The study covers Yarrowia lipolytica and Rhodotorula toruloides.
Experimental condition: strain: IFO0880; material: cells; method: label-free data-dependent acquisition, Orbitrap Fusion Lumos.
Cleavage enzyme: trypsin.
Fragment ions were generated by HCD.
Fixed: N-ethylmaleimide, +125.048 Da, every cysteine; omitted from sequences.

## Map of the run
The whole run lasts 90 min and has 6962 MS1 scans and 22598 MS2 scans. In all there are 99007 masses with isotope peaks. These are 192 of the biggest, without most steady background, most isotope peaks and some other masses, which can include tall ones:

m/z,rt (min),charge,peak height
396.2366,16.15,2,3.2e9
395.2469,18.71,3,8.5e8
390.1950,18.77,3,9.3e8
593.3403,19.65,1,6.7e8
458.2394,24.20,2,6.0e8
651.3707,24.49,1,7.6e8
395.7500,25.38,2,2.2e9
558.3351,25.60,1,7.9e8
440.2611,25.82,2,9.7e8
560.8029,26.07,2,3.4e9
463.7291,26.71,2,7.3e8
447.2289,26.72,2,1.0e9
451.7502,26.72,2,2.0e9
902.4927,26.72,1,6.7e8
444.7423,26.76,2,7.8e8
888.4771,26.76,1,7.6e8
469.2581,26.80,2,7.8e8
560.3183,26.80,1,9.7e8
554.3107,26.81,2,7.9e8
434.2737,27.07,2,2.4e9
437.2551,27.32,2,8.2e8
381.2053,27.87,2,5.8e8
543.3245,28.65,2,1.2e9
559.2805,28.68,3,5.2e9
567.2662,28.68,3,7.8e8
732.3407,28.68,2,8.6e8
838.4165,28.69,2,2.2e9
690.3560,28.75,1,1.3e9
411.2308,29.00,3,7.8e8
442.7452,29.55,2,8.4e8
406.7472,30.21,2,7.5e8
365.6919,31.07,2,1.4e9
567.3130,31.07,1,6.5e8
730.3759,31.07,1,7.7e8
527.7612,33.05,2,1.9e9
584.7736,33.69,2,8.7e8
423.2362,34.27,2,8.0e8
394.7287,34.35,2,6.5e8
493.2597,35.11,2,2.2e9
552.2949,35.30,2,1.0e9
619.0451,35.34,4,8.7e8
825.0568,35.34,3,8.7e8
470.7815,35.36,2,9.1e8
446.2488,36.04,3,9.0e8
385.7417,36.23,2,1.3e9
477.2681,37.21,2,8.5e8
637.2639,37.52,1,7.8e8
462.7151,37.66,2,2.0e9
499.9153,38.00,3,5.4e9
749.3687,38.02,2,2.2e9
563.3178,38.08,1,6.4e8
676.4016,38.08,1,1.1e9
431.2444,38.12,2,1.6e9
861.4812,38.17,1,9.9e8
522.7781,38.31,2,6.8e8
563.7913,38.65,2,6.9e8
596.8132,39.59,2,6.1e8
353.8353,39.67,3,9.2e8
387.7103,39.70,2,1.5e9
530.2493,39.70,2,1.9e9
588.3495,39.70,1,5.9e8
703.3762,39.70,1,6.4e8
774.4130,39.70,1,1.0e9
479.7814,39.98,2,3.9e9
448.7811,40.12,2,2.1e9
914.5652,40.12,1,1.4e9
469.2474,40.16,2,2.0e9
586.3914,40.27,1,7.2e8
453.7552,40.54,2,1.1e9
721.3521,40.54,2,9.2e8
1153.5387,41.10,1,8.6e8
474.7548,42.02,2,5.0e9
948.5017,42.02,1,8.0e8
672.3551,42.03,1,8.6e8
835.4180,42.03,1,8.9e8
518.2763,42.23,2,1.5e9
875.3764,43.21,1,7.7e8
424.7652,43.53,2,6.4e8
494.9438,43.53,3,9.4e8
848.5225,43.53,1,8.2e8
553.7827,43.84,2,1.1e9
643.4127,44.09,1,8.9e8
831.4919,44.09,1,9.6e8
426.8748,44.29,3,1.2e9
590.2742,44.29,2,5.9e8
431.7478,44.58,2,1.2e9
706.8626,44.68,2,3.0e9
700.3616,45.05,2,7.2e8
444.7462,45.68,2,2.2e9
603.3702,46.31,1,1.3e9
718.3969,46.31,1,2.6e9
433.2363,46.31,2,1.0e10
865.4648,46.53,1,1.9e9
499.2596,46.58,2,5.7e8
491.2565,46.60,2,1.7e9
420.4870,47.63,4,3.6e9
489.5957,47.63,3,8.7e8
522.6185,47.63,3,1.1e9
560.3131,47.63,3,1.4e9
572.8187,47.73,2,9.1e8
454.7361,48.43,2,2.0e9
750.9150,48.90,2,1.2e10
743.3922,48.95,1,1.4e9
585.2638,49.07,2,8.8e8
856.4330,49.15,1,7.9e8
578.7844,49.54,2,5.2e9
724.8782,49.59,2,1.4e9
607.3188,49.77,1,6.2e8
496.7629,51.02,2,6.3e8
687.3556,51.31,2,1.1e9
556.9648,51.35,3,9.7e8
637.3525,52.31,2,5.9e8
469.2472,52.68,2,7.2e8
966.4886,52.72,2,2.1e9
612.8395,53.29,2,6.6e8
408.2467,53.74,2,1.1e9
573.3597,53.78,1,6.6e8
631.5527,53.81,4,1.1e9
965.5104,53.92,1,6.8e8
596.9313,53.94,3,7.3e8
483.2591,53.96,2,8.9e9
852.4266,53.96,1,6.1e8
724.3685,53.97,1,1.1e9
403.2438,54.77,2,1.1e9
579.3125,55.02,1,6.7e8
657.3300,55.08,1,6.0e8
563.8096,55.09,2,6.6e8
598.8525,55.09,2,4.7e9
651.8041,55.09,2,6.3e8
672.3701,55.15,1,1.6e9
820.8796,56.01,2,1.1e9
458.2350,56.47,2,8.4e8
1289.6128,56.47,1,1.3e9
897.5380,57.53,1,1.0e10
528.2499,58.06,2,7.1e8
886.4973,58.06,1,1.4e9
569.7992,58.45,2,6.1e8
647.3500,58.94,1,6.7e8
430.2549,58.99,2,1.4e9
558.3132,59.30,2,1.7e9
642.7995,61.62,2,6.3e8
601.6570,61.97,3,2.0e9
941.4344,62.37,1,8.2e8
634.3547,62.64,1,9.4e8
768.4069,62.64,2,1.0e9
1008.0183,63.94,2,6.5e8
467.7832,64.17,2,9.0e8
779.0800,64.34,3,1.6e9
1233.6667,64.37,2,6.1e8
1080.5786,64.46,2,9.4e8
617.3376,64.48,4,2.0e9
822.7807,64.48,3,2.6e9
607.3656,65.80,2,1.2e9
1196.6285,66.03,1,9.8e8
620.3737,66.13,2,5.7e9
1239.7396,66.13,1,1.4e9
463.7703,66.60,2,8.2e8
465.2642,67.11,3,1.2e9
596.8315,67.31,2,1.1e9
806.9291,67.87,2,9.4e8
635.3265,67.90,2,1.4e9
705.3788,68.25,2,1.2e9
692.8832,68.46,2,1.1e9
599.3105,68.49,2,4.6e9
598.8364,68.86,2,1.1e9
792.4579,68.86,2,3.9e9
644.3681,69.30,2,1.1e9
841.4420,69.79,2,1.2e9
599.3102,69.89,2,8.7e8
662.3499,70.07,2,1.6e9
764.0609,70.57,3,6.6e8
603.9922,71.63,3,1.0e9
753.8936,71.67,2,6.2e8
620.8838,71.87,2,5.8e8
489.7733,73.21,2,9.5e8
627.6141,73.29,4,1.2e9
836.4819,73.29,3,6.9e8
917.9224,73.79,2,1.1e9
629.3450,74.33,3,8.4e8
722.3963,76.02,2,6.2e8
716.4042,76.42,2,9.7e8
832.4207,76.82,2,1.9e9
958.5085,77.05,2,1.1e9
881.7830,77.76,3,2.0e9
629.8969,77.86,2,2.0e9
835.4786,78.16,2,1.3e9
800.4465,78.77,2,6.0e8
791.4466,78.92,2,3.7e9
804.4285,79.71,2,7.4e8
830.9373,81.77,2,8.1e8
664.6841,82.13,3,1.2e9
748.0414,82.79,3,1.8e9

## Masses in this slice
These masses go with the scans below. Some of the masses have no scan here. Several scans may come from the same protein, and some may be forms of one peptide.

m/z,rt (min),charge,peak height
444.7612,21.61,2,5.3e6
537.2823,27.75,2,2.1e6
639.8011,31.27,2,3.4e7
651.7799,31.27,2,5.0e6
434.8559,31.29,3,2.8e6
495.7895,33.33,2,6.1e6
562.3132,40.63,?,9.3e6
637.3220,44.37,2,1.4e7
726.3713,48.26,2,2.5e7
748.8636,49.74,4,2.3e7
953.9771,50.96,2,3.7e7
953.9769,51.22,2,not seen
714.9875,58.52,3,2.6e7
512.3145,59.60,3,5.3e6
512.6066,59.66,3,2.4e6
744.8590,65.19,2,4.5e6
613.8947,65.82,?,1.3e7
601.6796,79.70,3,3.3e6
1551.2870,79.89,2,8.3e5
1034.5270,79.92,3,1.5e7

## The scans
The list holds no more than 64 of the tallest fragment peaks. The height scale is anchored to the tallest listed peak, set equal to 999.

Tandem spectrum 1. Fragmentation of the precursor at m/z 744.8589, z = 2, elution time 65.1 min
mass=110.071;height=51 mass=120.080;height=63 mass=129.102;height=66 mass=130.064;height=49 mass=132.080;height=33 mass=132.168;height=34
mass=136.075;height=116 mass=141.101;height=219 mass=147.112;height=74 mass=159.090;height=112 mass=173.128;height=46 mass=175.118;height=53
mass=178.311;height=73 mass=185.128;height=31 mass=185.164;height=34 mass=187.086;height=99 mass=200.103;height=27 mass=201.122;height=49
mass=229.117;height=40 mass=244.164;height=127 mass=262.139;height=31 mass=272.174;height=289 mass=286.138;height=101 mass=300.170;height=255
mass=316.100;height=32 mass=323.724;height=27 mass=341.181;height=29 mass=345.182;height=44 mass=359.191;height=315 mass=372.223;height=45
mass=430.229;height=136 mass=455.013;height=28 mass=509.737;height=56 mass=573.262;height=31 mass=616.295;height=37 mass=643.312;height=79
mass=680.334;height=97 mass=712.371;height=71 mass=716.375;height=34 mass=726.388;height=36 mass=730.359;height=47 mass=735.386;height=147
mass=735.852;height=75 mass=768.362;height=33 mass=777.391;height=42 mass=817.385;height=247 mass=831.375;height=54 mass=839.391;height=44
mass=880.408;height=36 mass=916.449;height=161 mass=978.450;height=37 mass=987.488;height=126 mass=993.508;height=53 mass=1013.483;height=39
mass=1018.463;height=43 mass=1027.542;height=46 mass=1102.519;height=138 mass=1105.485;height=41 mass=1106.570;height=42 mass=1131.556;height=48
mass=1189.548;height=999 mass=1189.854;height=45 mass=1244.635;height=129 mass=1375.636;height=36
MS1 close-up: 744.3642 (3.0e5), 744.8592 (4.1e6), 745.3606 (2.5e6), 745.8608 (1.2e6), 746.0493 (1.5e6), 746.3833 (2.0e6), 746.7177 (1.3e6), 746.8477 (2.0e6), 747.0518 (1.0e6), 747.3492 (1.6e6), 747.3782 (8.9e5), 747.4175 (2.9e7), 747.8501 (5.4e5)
Interpretation: LWSDAVSNWAPDK
Confidence in the match: firm, 99%
From: CnHHK4 protein (AAT19DRAFT_11443, A0A2S9ZWT2)
Interpreted peaks:
- 129.102: y1-H2O
- 147.112: y1
- 159.090: imm W
- 262.139: y2
- 272.174: a2
- 286.138: DAV internal
- 300.170: b2
- 341.181: y3-H2O
- 359.191: y3
- 430.229: y4
- 573.262: b5
- 730.359: y6
- 735.852: precursor-H2O(2+)
- 817.385: y7
- 916.449: y8
- 987.488: y9
- 1102.519: y10
- 1189.548: y11
- 1375.636: y12

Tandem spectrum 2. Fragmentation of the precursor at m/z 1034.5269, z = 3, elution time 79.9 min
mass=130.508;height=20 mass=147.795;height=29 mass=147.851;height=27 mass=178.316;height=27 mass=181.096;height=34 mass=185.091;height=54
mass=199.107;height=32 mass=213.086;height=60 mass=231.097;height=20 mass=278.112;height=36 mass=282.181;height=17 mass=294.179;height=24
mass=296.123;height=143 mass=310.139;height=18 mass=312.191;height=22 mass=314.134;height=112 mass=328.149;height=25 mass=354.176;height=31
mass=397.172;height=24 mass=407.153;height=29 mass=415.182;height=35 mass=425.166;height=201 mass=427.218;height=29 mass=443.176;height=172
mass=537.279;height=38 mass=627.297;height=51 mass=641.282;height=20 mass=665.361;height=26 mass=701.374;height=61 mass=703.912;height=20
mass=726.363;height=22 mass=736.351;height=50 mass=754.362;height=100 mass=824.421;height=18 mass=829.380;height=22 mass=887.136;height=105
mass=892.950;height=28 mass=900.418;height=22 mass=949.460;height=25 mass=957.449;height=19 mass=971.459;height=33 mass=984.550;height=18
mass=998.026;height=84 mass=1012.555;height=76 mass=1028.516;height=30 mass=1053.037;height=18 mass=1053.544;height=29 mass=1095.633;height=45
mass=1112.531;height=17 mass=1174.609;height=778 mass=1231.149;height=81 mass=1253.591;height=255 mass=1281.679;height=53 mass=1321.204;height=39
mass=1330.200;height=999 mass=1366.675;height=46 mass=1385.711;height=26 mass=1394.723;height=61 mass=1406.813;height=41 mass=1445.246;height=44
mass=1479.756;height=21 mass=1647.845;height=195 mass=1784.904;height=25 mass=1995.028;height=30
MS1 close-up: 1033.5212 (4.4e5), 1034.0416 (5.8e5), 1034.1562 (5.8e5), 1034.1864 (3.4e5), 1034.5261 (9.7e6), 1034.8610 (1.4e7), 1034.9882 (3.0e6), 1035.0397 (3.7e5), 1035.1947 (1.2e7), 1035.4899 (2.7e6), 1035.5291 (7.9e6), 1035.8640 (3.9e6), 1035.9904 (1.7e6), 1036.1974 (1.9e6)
Interpretation: DPTEPTLPQQPLHPALLPNAAAYEGFTGR
Confidence in the match: firm, 99%
From: DNA-directed DNA polymerase (FGENESH: predicted gene_2.428, A0A0K3C939)
Interpreted peaks:
- 181.096: PT-H2O internal
- 185.091: a2
- 199.107: PT internal
- 213.086: b2
- 231.097: TE internal
- 282.181: PAL internal
- 294.179: PTL-H2O internal
- 296.123: b3-H2O
- 310.139: PTE-H2O internal
- 312.191: PTL internal
- 314.134: b3
- 328.149: PTE internal
- 354.176: PQQ internal
- 415.182: a4
- 425.166: b4-H2O
- 443.176: b4
- 537.279: y5
- 627.297: y12(2+)
- 641.282: b6
- 665.361: PTLPQQ internal
- 701.374: PQQPLH internal
- 726.363: a7
- 736.351: b7-H2O
- 754.362: b7
- 824.421: y16(2+)
- 829.380: y7
- 892.950: y17(2+)
- 900.418: y8
- 971.459: y9
- 998.026: y19(2+)
- 1028.516: precursor-H2O(3+)
- 1053.037: y20-H2O(2+)
- 1053.544: y20-NH3(2+)
- 1174.609: y22(2+)
- 1231.149: y23(2+)
- 1253.591: y12
- 1281.679: y24(2+)
- 1321.204: y25-H2O(2+)
- 1330.200: y25(2+)
- 1366.675: y13
- 1385.711: y26-H2O(2+)
- 1394.723: y26(2+)
- 1445.246: y27(2+)
- 1479.756: y14
- 1647.845: y16
- 1784.904: y17
- 1995.028: y19

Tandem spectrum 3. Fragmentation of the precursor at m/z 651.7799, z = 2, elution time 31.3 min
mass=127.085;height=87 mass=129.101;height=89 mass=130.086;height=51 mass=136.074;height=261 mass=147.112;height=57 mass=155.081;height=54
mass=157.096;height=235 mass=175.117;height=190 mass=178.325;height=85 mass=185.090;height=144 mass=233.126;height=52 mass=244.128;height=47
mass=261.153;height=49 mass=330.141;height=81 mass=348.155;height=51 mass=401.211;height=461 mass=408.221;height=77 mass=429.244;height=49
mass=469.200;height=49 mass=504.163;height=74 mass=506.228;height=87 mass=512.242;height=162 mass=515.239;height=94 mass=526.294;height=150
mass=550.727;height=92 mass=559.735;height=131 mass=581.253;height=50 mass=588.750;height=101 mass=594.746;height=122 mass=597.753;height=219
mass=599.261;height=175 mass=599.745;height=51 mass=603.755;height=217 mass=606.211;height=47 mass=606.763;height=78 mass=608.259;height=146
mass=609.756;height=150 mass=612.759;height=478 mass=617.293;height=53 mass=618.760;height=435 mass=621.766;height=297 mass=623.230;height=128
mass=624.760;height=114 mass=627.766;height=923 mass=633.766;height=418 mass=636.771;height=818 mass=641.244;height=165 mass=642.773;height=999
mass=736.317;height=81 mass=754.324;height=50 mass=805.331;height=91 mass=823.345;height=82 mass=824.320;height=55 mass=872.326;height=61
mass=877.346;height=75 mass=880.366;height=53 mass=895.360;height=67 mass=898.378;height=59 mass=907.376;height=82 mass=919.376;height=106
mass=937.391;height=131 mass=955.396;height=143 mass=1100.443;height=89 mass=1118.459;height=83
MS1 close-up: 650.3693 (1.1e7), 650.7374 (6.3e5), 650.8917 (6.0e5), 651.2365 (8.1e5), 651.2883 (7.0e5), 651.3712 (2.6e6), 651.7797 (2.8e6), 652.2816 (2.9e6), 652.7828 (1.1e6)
Interpretation: SPYGGSISEPER with an aluminium ion in place of three protons (+23.958 Da) (unlocalised)
Confidence in the match: good, 90%
From: FGENESH: predicted gene_9.358 protein (FGENESH: predicted gene_9.358, A0A0K3CPN4)
Interpreted peaks:
- 136.074: imm Y
- 157.096: a2
- 175.117: y1
- 185.090: b2
- 330.141: b3-H2O
- 348.155: b3
- 401.211: y3
- 469.200: y9-H2O(2+)
- 550.727: y10-H2O(2+)
- 559.735: y10(2+)
- 599.745: y11-NH3(2+)
- 608.259: y11(2+)
- 623.230: y5-H2O
- 641.244: y5
- 642.773: precursor-H2O(2+)
- 736.317: y6-H2O
- 754.324: y6
- 823.345: y7-H2O
- 880.366: y8-H2O
- 898.378: y8
- 937.391: y9-H2O
- 955.396: y9
- 1100.443: y10-H2O
- 1118.459: y10

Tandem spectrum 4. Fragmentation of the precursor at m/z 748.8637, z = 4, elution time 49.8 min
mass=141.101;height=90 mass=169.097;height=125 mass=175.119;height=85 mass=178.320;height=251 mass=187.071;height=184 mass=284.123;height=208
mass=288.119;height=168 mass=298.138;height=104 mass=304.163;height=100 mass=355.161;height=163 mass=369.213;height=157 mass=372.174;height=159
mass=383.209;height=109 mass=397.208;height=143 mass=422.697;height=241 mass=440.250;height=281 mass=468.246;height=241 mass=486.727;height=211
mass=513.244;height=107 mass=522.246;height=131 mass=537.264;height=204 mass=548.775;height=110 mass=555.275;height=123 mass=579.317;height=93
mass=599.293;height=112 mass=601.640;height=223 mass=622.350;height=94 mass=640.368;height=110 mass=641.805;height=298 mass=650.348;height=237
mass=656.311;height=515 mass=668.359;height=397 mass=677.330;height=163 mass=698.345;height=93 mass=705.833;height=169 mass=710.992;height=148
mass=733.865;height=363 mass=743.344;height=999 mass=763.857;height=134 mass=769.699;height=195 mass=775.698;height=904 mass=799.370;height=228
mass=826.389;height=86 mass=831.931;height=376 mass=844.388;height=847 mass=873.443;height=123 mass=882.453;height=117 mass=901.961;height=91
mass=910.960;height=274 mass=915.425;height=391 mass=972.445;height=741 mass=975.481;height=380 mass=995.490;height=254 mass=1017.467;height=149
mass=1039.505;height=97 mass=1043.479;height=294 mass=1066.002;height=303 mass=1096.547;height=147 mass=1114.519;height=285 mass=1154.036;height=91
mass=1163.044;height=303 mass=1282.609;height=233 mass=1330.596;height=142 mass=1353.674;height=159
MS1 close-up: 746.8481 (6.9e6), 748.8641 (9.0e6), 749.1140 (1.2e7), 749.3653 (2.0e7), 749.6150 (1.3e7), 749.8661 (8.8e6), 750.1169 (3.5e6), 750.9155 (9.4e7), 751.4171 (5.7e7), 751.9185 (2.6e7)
Interpretation: APEGISLPPPPHSDAPVTGEAGATSGSAHER
Confidence in the match: good, 95%
Other possibilities: PAEGISLPPPPHSDAPVTGEAGATSGSAHER (speculative, 5%)
From: BY PROTMAP: gi|342321617|gb|EGU13550.1| Proteophosphoglycan ppg4 [Rhodotorula glutinis ATCC 204091] (FGENESH: predicted gene_8.97, A0A0K3CMJ6)
Interpreted peaks for the first candidate:
- 141.101: a2
- 169.097: b2
- 175.119: y1
- 187.071: EG internal
- 284.123: PEG internal
- 288.119: TGE internal
- 298.138: b3
- 304.163: y2
- 355.161: b4
- 369.213: APVT internal
- 372.174: y7(2+)
- 397.208: PEGI internal
- 422.697: y8(2+)
- 440.250: a5
- 468.246: b5
- 486.727: y10(2+)
- 513.244: y11-H2O(2+)
- 522.246: y11(2+)
- 537.264: b6-H2O
- 555.275: b6
- 599.293: y5
- 640.368: a7
- 650.348: b7-H2O
- 656.311: y6
- 668.359: b7
- 698.345: b14(2+)
- 710.992: y22(3+)
- 733.865: b15(2+)
- 743.344: y7
- 763.857: y16(2+)
- 775.698: y24(3+)
- 799.370: y17(2+)
- 826.389: y8-H2O
- 831.931: b17(2+)
- 844.388: y8
- 873.443: b18-H2O(2+)
- 882.453: b18(2+)
- 901.961: b19-H2O(2+)
- 910.960: b19(2+)
- 915.425: y9
- 972.445: y10
- 975.481: b20(2+)
- 1017.467: y21(2+)
- 1039.505: b22(2+)
- 1043.479: y11
- 1066.002: y22(2+)
- 1114.519: y23(2+)
- 1154.036: y24-H2O(2+)
- 1163.044: y24(2+)
- 1330.596: y14

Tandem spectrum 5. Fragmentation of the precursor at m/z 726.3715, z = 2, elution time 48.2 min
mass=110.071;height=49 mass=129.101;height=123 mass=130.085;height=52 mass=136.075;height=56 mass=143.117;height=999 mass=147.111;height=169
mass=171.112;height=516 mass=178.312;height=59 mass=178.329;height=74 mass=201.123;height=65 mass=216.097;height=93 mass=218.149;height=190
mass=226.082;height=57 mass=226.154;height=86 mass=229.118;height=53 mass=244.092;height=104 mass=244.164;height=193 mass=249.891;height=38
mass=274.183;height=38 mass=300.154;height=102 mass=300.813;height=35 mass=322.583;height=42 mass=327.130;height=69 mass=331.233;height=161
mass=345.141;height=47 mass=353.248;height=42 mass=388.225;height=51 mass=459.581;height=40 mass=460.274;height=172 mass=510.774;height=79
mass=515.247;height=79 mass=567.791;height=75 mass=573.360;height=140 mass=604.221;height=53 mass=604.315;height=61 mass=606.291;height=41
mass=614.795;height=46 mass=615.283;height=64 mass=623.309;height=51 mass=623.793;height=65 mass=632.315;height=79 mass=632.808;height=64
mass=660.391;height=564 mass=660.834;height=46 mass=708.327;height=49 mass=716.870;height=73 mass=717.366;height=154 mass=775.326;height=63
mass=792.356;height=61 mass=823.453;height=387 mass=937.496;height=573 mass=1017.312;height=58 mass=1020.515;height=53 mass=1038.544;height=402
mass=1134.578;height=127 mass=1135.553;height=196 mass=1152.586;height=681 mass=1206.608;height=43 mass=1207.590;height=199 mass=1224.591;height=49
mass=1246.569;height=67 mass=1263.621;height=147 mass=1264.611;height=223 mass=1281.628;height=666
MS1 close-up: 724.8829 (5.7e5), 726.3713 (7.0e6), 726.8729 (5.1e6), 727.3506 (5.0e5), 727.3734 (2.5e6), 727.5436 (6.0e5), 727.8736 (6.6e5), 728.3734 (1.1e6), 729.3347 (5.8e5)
Interpretation: AVENTNYSLELAK
Confidence in the match: firm, 99%
From: Fimbrin (FGENESH: predicted gene_16.53, A0A0K3CV51)
Interpreted peaks:
- 129.101: y1-H2O
- 130.085: y1-NH3
- 136.075: imm Y
- 143.117: a2
- 147.111: y1
- 171.112: b2
- 201.123: y2-NH3
- 216.097: NT internal
- 218.149: y2
- 226.082: EN-H2O internal
- 229.118: VE internal
- 244.092: EN internal
- 300.154: b3
- 327.130: ENT-H2O internal
- 331.233: y3
- 345.141: ENT internal
- 460.274: y4
- 510.774: y9-H2O(2+)
- 515.247: b5
- 567.791: y10-H2O(2+)
- 573.360: y5
- 632.315: y11-H2O(2+)
- 632.808: y11-NH3(2+)
- 660.391: y6
- 717.366: precursor-H2O(2+)
- 775.326: b7-NH3
- 792.356: b7
- 823.453: y7
- 937.496: y8
- 1038.544: y9
- 1134.578: y10-H2O
- 1135.553: y10-NH3
- 1152.586: y10
- 1263.621: y11-H2O
- 1264.611: y11-NH3
- 1281.628: y11

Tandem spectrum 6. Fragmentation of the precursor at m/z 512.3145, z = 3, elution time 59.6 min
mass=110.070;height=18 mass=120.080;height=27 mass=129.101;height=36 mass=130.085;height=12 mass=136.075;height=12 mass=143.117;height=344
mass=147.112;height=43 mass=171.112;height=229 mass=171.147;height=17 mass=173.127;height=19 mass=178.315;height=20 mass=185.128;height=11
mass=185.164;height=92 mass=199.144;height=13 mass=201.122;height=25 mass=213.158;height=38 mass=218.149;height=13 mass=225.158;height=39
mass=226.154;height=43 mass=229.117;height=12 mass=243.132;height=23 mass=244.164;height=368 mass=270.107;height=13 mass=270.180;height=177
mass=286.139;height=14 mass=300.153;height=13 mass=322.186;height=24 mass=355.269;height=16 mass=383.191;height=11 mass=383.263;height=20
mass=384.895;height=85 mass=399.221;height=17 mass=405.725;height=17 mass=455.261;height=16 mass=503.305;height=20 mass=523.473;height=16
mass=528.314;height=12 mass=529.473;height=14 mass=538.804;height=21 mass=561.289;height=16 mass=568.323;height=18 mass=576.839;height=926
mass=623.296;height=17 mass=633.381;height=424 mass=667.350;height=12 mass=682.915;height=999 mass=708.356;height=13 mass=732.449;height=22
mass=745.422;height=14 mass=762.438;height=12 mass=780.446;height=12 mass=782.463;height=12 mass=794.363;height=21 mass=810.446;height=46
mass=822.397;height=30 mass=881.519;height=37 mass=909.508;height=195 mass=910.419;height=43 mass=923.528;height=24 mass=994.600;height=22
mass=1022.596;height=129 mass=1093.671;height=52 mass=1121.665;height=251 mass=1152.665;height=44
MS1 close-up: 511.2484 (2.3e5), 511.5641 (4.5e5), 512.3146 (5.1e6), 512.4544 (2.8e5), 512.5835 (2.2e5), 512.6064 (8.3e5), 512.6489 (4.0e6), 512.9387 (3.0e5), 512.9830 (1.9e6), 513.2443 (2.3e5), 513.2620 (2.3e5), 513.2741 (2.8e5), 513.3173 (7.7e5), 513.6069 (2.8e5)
Interpretation: AVVIPIRVEGSAVPK
Confidence in the match: firm, 99%
From: CnHHK4 protein (AAT19DRAFT_11443, A0A2S9ZWT2)
Interpreted peaks:
- 129.101: y1-H2O
- 130.085: y1-NH3
- 143.117: a2
- 147.112: y1
- 171.112: b2
- 171.147: VV-CO internal
- 185.164: VI-CO internal
- 199.144: VV internal
- 201.122: VE-CO internal
- 213.158: VI internal
- 226.154: y2-H2O
- 229.117: VE internal
- 244.164: y2
- 270.180: b3
- 286.139: VEG internal
- 355.269: a4
- 383.263: b4
- 528.314: y10(2+)
- 568.323: y11-NH3(2+)
- 576.839: y11(2+)
- 633.381: y12(2+)
- 682.915: y13(2+)
- 732.449: y14(2+)
- 1093.671: a11
- 1121.665: b11
- 1152.665: y11

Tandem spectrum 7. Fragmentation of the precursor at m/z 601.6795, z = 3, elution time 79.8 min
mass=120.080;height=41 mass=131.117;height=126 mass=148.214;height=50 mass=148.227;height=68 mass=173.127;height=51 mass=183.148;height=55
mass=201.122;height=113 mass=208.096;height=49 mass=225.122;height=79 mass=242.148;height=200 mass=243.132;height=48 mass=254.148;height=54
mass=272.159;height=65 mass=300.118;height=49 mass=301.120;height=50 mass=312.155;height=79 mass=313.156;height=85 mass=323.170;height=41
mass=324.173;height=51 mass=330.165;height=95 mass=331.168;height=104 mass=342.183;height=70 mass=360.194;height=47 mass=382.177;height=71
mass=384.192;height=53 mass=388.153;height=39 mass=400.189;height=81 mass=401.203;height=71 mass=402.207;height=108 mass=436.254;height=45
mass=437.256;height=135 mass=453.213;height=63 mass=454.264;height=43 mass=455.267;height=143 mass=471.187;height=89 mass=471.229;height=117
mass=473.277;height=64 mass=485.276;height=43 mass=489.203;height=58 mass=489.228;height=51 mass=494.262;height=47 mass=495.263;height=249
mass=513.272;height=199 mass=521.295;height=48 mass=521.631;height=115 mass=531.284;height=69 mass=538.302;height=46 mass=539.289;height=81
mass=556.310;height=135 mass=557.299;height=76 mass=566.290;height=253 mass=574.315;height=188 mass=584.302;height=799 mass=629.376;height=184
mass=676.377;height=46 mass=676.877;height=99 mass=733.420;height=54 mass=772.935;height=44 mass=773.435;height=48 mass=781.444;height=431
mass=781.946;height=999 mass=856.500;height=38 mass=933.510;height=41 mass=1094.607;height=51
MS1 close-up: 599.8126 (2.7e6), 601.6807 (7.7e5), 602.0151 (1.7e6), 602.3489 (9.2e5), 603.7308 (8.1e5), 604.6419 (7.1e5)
Interpretation: LQPLSAVTHNLPPFIR
Confidence in the match: good, 85%
From: BY PROTMAP: gi|342319849|gb|EGU11794.1| MPU1p [Rhodotorula glutinis ATCC 204091] (FGENESH: predicted gene_3.217, A0A0K3CBJ3)
Interpreted peaks:
- 120.080: imm F
- 225.122: b2-NH3
- 242.148: b2
- 521.295: y14(3+)
- 531.284: b10(2+)
- 539.289: y9-NH3(2+)
- 629.376: y5
- 676.377: y12(2+)
- 772.935: y14-NH3(2+)
- 773.435: y14-NH3(2+) 13C
- 781.444: y14(2+)
- 856.500: y7
- 1094.607: y9

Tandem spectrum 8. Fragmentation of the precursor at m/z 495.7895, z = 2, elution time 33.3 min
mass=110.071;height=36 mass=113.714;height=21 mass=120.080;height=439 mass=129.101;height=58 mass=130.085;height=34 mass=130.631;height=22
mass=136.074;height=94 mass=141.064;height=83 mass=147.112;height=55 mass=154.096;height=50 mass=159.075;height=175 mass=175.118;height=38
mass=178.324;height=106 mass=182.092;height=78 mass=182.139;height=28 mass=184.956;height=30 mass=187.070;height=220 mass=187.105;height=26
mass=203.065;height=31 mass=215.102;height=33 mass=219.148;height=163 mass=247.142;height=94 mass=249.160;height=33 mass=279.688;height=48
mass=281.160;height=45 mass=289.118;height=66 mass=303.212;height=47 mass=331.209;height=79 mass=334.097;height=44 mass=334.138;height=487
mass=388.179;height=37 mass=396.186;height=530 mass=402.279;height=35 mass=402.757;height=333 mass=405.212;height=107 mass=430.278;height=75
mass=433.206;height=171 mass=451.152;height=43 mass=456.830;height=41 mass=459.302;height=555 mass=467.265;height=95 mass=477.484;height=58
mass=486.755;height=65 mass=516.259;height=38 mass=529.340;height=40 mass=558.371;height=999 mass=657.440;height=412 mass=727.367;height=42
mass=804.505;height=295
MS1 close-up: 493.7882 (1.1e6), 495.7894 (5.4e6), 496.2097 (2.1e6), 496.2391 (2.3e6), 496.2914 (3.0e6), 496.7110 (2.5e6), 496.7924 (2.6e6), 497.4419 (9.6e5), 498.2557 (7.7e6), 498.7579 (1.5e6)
Interpretation: GEFVVGVRK
Confidence in the match: firm, 99%
From: BY PROTMAP: gi|342320478|gb|EGU12418.1| putative NUDIX domain [Rhodotorula glutinis ATCC 204091] (FGENESH: predicted gene_7.262, A0A0K3CLE0)
Interpreted peaks:
- 120.080: imm F
- 129.101: y1-H2O
- 130.085: y1-NH3
- 147.112: y1
- 159.075: a2
- 187.070: b2
- 219.148: FV-CO internal
- 247.142: FV internal
- 279.688: y5(2+)
- 303.212: y2
- 334.138: b3
- 402.279: y3
- 402.757: y7(2+)
- 405.212: a4
- 433.206: b4
- 459.302: y4
- 558.371: y5
- 657.440: y6
- 804.505: y7

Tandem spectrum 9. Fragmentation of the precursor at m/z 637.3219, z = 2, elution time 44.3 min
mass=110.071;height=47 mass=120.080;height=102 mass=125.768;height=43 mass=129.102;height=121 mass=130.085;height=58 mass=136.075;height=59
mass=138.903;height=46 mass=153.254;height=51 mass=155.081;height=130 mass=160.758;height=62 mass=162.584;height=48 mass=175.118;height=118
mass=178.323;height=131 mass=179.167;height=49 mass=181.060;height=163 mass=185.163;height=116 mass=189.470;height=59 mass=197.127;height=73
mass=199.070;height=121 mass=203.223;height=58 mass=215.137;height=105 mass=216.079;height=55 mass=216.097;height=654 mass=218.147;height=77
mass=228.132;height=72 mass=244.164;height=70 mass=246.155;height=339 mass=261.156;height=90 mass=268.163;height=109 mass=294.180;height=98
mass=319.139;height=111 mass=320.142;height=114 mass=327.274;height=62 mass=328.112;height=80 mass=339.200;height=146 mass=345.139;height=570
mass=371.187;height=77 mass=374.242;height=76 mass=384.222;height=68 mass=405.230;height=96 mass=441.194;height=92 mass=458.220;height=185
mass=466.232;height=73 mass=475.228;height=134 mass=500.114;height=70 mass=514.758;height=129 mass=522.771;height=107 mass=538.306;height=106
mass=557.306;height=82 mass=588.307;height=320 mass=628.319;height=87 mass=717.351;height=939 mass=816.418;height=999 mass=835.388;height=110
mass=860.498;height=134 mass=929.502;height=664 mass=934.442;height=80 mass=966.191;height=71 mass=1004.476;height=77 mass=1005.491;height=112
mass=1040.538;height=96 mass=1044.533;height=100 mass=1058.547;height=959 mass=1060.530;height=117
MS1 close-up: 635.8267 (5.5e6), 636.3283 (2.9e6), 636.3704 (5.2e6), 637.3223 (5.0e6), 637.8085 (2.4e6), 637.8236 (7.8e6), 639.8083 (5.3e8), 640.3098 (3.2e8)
Interpretation: SQELVELNDAR
Confidence in the match: firm, 99%
From: CnHHK4 protein (AAT19DRAFT_11443, A0A2S9ZWT2)
Interpreted peaks:
- 175.118: y1
- 199.070: b2-NH3
- 216.097: b2
- 228.132: LN internal
- 246.155: y2
- 328.112: b3-NH3
- 345.139: b3
- 441.194: b4-NH3
- 458.220: b4
- 475.228: y4
- 588.307: y5
- 628.319: precursor-H2O(2+)
- 717.351: y6
- 816.418: y7
- 929.502: y8
- 1040.538: y9-H2O
- 1058.547: y9

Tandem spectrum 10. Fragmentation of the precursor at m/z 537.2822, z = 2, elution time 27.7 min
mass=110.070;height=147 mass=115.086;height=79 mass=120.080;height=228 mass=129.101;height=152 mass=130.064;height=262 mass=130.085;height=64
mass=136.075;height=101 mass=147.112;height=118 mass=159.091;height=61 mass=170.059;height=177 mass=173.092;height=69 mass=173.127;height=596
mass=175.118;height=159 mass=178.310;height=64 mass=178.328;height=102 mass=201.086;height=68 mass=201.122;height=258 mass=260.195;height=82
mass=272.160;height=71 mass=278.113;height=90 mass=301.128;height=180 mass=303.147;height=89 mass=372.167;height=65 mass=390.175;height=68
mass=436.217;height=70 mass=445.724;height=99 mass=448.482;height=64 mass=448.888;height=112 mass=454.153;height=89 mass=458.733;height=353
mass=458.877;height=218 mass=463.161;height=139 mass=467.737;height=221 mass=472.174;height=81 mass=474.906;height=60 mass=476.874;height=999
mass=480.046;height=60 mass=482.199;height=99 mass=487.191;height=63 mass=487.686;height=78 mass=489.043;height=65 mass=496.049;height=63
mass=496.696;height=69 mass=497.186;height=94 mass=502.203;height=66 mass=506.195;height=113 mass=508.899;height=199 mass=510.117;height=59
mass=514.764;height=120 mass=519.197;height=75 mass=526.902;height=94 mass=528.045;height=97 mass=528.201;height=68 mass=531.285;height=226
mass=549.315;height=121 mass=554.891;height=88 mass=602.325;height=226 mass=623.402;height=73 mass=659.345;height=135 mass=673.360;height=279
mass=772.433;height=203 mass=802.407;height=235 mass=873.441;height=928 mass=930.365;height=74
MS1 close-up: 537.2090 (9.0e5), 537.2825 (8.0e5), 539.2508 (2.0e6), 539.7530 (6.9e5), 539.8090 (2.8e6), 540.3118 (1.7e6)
Interpretation: TVAEAAGEAVR
Confidence in the match: firm, 99%
From: BY PROTMAP: gi|342321617|gb|EGU13550.1| Proteophosphoglycan ppg4 [Rhodotorula glutinis ATCC 204091] (FGENESH: predicted gene_8.97, A0A0K3CMJ6)
Interpreted peaks:
- 173.127: a2
- 175.118: y1
- 201.122: b2
- 272.160: b3
- 531.285: y5
- 602.325: y6
- 673.360: y7
- 802.407: y8
- 873.441: y9

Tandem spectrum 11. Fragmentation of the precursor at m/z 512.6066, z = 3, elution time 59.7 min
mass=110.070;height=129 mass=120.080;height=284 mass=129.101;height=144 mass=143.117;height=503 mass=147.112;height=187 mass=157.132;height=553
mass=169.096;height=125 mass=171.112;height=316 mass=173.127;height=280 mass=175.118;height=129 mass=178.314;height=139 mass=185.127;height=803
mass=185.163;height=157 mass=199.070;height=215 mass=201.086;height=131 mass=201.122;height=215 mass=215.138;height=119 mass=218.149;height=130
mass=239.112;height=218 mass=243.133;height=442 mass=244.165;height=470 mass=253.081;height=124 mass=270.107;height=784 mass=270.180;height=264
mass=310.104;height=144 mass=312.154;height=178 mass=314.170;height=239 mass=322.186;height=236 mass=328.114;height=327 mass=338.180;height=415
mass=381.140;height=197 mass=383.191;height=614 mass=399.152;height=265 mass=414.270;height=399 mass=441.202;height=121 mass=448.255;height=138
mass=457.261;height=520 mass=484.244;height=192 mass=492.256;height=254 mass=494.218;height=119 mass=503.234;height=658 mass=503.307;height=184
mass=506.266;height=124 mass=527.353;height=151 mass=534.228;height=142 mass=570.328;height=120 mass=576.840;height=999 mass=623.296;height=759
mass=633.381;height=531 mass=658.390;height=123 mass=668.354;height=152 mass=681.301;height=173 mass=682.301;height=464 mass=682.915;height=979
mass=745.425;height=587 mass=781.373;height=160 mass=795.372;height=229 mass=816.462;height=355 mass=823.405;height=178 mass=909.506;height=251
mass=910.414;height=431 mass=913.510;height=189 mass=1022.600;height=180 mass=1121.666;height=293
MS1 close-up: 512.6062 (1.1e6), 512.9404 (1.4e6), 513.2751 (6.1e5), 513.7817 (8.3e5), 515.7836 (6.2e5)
Interpretation: THVPGMPASMLPVAK
Confidence in the match: firm, 99%
From: BY PROTMAP: gi|342321617|gb|EGU13550.1| Proteophosphoglycan ppg4 [Rhodotorula glutinis ATCC 204091] (FGENESH: predicted gene_8.97, A0A0K3CMJ6)
Interpreted peaks:
- 110.070: imm H
- 129.101: y1-H2O
- 147.112: y1
- 201.122: y2-NH3
- 218.149: y2
- 239.112: b2
- 312.154: b6(2+)
- 338.180: b3
- 414.270: y4
- 448.255: y9-H2O(2+)
- 457.261: y9(2+)
- 492.256: b5
- 527.353: y5
- 623.296: b6
- 658.390: y6
- 745.425: y7
- 816.462: y8
- 913.510: y9

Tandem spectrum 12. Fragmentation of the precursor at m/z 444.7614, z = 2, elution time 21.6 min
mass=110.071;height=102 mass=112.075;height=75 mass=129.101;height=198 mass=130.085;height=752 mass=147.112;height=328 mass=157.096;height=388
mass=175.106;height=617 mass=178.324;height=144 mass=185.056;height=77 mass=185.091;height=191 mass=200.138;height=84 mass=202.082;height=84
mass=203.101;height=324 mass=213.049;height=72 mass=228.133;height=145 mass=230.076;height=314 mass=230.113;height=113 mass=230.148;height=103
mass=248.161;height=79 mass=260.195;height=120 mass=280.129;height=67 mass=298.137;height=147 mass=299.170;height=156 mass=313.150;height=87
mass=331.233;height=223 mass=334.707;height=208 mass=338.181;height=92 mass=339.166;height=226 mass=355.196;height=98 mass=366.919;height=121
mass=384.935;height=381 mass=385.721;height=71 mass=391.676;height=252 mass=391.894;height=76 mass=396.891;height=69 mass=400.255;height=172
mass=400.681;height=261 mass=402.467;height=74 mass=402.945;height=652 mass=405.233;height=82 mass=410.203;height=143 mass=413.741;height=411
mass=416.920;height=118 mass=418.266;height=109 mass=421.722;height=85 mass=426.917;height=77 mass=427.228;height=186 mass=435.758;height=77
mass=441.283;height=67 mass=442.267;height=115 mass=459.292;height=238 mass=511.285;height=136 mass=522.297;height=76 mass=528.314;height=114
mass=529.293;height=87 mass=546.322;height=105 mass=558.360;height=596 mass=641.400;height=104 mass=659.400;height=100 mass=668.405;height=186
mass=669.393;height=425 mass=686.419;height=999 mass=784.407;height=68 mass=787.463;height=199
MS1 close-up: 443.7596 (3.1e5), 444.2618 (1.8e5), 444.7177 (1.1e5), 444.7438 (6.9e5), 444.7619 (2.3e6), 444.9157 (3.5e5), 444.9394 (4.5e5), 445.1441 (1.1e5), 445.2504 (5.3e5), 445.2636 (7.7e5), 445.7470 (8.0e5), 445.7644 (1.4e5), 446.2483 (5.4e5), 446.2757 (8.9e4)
Interpretation: no reliable match

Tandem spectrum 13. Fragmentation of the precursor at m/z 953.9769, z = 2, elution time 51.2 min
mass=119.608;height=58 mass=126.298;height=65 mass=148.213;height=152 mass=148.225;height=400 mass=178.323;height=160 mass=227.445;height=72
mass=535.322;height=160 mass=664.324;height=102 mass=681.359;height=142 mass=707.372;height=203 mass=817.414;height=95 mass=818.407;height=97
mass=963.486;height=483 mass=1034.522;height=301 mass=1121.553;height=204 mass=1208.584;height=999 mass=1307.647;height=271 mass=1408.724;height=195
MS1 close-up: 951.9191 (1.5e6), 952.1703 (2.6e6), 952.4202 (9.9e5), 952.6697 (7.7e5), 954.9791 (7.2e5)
Interpretation: AAINETVSSAGAQGDAFVAK
Confidence in the match: good, 90%
From: BY PROTMAP: gi|342321617|gb|EGU13550.1| Proteophosphoglycan ppg4 [Rhodotorula glutinis ATCC 204091] (FGENESH: predicted gene_8.97, A0A0K3CMJ6)
Interpreted peaks:
- 535.322: y5
- 681.359: b7-H2O
- 707.372: y7
- 817.414: y8-H2O
- 818.407: y8-NH3
- 963.486: y10
- 1034.522: y11
- 1121.553: y12
- 1208.584: y13
- 1307.647: y14

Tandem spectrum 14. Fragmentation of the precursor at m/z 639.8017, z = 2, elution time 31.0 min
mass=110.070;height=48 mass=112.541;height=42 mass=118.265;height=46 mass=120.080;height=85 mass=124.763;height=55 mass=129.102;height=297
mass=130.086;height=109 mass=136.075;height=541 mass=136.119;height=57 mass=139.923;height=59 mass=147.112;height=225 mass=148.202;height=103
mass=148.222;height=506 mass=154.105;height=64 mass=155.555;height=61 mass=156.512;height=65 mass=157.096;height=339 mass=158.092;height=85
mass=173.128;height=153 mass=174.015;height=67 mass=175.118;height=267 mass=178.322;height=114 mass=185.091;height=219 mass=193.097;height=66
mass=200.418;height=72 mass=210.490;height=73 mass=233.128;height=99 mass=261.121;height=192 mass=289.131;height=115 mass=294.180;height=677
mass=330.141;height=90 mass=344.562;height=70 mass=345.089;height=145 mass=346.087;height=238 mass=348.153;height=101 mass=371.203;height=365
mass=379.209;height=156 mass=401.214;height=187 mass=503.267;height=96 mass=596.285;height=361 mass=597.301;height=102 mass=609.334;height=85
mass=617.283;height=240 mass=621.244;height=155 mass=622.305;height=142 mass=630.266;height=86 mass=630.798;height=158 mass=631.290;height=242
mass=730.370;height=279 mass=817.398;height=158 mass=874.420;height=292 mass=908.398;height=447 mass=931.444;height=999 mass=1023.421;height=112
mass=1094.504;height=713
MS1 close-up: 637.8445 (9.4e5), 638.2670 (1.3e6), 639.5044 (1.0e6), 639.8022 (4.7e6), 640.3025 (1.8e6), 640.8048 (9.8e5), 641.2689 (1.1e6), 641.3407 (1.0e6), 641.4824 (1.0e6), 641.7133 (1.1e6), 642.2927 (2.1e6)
Relative to scan 3, the neutral mass is about 23.96 Da lighter. Shared peaks include that scan's b2, b3, y1 and y3. Shifted by that mass: scan 3's y5 to 617.283, y6 to 730.370, y8 to 874.420, y9 to 931.444, y10 to 1094.504.
Interpretation: SPYGGSISEPER
Confidence in the match: firm, 99%
From: FGENESH: predicted gene_9.358 protein (FGENESH: predicted gene_9.358, A0A0K3CPN4)
Interpreted peaks:
- 136.075: imm Y
- 157.096: a2
- 158.092: y1-NH3
- 175.118: y1
- 185.091: b2
- 233.128: PY-CO internal
- 261.121: PY internal
- 330.141: b3-H2O
- 348.153: b3
- 401.214: y3
- 596.285: y11(2+)
- 617.283: y5
- 630.798: precursor-H2O(2+)
- 631.290: precursor-NH3(2+)
- 730.370: y6
- 817.398: y7
- 874.420: y8
- 931.444: y9
- 1094.504: y10

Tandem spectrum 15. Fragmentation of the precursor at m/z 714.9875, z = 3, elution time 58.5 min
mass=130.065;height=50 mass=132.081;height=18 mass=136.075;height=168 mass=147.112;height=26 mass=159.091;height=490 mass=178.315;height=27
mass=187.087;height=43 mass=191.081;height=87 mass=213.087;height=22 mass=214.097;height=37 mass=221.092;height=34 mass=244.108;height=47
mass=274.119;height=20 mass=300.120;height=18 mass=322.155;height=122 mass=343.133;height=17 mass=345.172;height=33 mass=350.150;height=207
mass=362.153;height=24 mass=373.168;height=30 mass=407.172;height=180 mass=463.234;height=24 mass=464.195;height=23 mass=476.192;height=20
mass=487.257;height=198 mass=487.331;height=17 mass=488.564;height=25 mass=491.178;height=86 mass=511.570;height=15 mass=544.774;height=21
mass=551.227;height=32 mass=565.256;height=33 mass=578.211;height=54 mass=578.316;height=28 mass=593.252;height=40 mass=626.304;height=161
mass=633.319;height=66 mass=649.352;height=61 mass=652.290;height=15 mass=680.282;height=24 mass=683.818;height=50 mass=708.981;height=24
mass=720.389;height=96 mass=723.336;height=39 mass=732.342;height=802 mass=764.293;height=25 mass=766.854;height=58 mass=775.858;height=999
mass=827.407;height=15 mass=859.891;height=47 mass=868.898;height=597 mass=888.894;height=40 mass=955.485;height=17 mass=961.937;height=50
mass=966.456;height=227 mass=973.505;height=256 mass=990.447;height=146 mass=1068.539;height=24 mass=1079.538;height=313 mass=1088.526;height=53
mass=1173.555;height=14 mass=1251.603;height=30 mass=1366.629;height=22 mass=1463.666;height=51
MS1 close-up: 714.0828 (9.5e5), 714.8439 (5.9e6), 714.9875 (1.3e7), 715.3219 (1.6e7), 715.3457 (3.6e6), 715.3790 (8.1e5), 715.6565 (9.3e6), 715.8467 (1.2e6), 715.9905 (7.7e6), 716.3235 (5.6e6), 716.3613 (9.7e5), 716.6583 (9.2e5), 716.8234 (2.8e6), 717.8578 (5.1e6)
Interpretation: YGWWSPDYDPSRPSASGSK
Confidence in the match: firm, 99%
From: BY PROTMAP: gi|342321617|gb|EGU13550.1| Proteophosphoglycan ppg4 [Rhodotorula glutinis ATCC 204091] (FGENESH: predicted gene_8.97, A0A0K3CMJ6)
Interpreted peaks:
- 136.075: imm Y
- 147.112: y1
- 159.091: imm W
- 213.087: PD internal
- 221.092: b2
- 244.108: GW internal
- 274.119: WS internal
- 300.120: SPD internal
- 345.172: WW-CO internal
- 373.168: WW internal
- 407.172: b3
- 487.257: y10(2+)
- 491.178: PDYD internal
- 544.774: y11(2+)
- 565.256: a4
- 593.252: b4
- 626.304: y12(2+)
- 633.319: y7
- 652.290: a5
- 680.282: b5
- 683.818: y13(2+)
- 708.981: precursor-H2O(3+)
- 723.336: y14-H2O(2+)
- 732.342: y14(2+)
- 766.854: y15-H2O(2+)
- 775.858: y15(2+)
- 859.891: y16-H2O(2+)
- 868.898: y16(2+)
- 955.485: y10-H2O
- 961.937: y17(2+)
- 973.505: y10
- 990.447: y18(2+)
- 1088.526: y11
- 1251.603: y12
- 1366.629: y13
- 1463.666: y14

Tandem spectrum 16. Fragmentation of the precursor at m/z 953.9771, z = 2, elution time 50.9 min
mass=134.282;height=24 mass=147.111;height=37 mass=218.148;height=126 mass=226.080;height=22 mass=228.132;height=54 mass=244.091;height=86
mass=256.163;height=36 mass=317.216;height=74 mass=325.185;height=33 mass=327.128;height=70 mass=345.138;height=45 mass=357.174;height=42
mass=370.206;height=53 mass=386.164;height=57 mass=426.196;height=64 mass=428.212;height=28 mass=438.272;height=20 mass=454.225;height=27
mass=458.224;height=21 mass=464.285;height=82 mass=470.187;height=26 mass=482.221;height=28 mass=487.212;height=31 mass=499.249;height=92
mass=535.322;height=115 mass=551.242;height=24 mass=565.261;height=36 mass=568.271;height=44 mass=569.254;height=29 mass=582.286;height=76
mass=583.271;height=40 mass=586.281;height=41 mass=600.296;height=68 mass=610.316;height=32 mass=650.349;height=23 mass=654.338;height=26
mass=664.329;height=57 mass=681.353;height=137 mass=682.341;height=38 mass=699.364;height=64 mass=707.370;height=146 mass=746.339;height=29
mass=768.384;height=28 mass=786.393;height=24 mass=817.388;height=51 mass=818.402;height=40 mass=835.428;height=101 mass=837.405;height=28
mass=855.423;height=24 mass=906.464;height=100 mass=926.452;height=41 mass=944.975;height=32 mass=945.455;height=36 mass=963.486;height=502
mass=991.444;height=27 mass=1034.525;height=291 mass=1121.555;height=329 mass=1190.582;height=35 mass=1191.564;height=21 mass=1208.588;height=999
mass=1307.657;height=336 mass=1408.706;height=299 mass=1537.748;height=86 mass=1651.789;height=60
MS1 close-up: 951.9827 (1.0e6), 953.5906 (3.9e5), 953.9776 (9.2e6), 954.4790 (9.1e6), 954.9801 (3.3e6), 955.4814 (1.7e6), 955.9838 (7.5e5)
The same precursor as scan 13 and at about the same time. The peaks in common include scan 13's y5, y7, y10, y11, y12, y13 and y14.
Interpretation: AAINETVSSAGAQGDAFVAK
Confidence in the match: firm, 99%
From: BY PROTMAP: gi|342321617|gb|EGU13550.1| Proteophosphoglycan ppg4 [Rhodotorula glutinis ATCC 204091] (FGENESH: predicted gene_8.97, A0A0K3CMJ6)
Interpreted peaks:
- 147.111: y1
- 218.148: y2
- 226.080: NE-H2O internal
- 228.132: IN internal
- 244.091: NE internal
- 256.163: b3
- 317.216: y3
- 327.128: NET-H2O internal
- 345.138: NET internal
- 357.174: INE internal
- 370.206: b4
- 428.212: AINE internal
- 458.224: INET internal
- 464.285: y4
- 482.221: b5-NH3
- 499.249: b5
- 535.322: y5
- 582.286: b6-H2O
- 583.271: b6-NH3
- 600.296: b6
- 650.349: y6
- 654.338: y14(2+)
- 681.353: b7-H2O
- 682.341: b7-NH3
- 699.364: b7
- 707.370: y7
- 768.384: b8-H2O
- 786.393: b8
- 817.388: y17-H2O(2+)
- 818.402: y8-NH3
- 835.428: y8
- 855.423: b9-H2O
- 906.464: y9
- 926.452: b10-H2O
- 944.975: precursor-H2O(2+)
- 945.455: precursor-NH3(2+)
- 963.486: y10
- 1034.525: y11
- 1121.555: y12
- 1190.582: y13-H2O
- 1191.564: y13-NH3
- 1208.588: y13
- 1307.657: y14
- 1408.706: y15
- 1537.748: y16
- 1651.789: y17

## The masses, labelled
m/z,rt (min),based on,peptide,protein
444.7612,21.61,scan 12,unknown,-
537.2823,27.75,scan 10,TVAEAAGEAVR,BY PROTMAP: gi|342321617|gb|EGU13550.1| Proteophosphoglycan ppg4 [Rhodotorula glutinis ATCC 204091] (A0A0K3CMJ6)
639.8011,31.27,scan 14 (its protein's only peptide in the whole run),SPYGGSISEPER,FGENESH: predicted gene_9.358 protein (A0A0K3CPN4) (rests on one peptide)
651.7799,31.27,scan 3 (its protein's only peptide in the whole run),"SPYGGSISEPER plus an aluminium ion in place of three protons (+23.958 Da), site not determined",FGENESH: predicted gene_9.358 protein (A0A0K3CPN4) (rests on one peptide)
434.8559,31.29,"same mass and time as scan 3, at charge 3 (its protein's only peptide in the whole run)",SPYGGSISEPER + an aluminium ion in place of three protons (+23.958 Da) (site open),FGENESH: predicted gene_9.358 protein (A0A0K3CPN4) (rests on one peptide)
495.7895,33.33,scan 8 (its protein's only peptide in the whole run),GEFVVGVRK,BY PROTMAP: gi|342320478|gb|EGU12418.1| putative NUDIX domain [Rhodotorula glutinis ATCC 204091] (A0A0K3CLE0) (rests on one peptide)
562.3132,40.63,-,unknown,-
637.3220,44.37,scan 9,SQELVELNDAR,CnHHK4 protein (A0A2S9ZWT2)
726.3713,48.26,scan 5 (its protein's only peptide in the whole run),AVENTNYSLELAK,Fimbrin (A0A0K3CV51) (rests on one peptide)
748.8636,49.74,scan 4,APEGISLPPPPHSDAPVTGEAGATSGSAHER,BY PROTMAP: gi|342321617|gb|EGU13550.1| Proteophosphoglycan ppg4 [Rhodotorula glutinis ATCC 204091] (A0A0K3CMJ6)
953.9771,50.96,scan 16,AAINETVSSAGAQGDAFVAK,BY PROTMAP: gi|342321617|gb|EGU13550.1| Proteophosphoglycan ppg4 [Rhodotorula glutinis ATCC 204091] (A0A0K3CMJ6)
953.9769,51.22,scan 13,AAINETVSSAGAQGDAFVAK,BY PROTMAP: gi|342321617|gb|EGU13550.1| Proteophosphoglycan ppg4 [Rhodotorula glutinis ATCC 204091] (A0A0K3CMJ6)
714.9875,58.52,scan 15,YGWWSPDYDPSRPSASGSK,BY PROTMAP: gi|342321617|gb|EGU13550.1| Proteophosphoglycan ppg4 [Rhodotorula glutinis ATCC 204091] (A0A0K3CMJ6)
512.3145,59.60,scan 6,AVVIPIRVEGSAVPK,CnHHK4 protein (A0A2S9ZWT2)
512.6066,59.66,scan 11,THVPGMPASMLPVAK,BY PROTMAP: gi|342321617|gb|EGU13550.1| Proteophosphoglycan ppg4 [Rhodotorula glutinis ATCC 204091] (A0A0K3CMJ6)
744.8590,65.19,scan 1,LWSDAVSNWAPDK,CnHHK4 protein (A0A2S9ZWT2)
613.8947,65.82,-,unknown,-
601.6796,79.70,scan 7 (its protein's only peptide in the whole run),LQPLSAVTHNLPPFIR,BY PROTMAP: gi|342319849|gb|EGU11794.1| MPU1p [Rhodotorula glutinis ATCC 204091] (A0A0K3CBJ3) (rests on one peptide)
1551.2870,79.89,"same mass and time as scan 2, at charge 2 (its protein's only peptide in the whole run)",DPTEPTLPQQPLHPALLPNAAAYEGFTGR,DNA-directed DNA polymerase (A0A0K3C939) (rests on one peptide)
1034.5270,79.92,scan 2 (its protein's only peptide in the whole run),DPTEPTLPQQPLHPALLPNAAAYEGFTGR,DNA-directed DNA polymerase (A0A0K3C939) (rests on one peptide)

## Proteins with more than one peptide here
- Scans 1, 6 and 9: 3 peptides of CnHHK4 protein (AAT19DRAFT_11443, A0A2S9ZWT2). These scans cover residues 1401-1415, 1460-1470 and 1995-2007 of its 2546 residues.
- Scans 4, 10, 11, 13, 15 and 16: 5 peptides of BY PROTMAP: gi|342321617|gb|EGU13550.1| Proteophosphoglycan ppg4 [Rhodotorula glutinis ATCC 204091] (FGENESH: predicted gene_8.97, A0A0K3CMJ6). These scans cover residues 49-79, 151-165, 269-288, 616-634 and 882-892 of its 896 residues.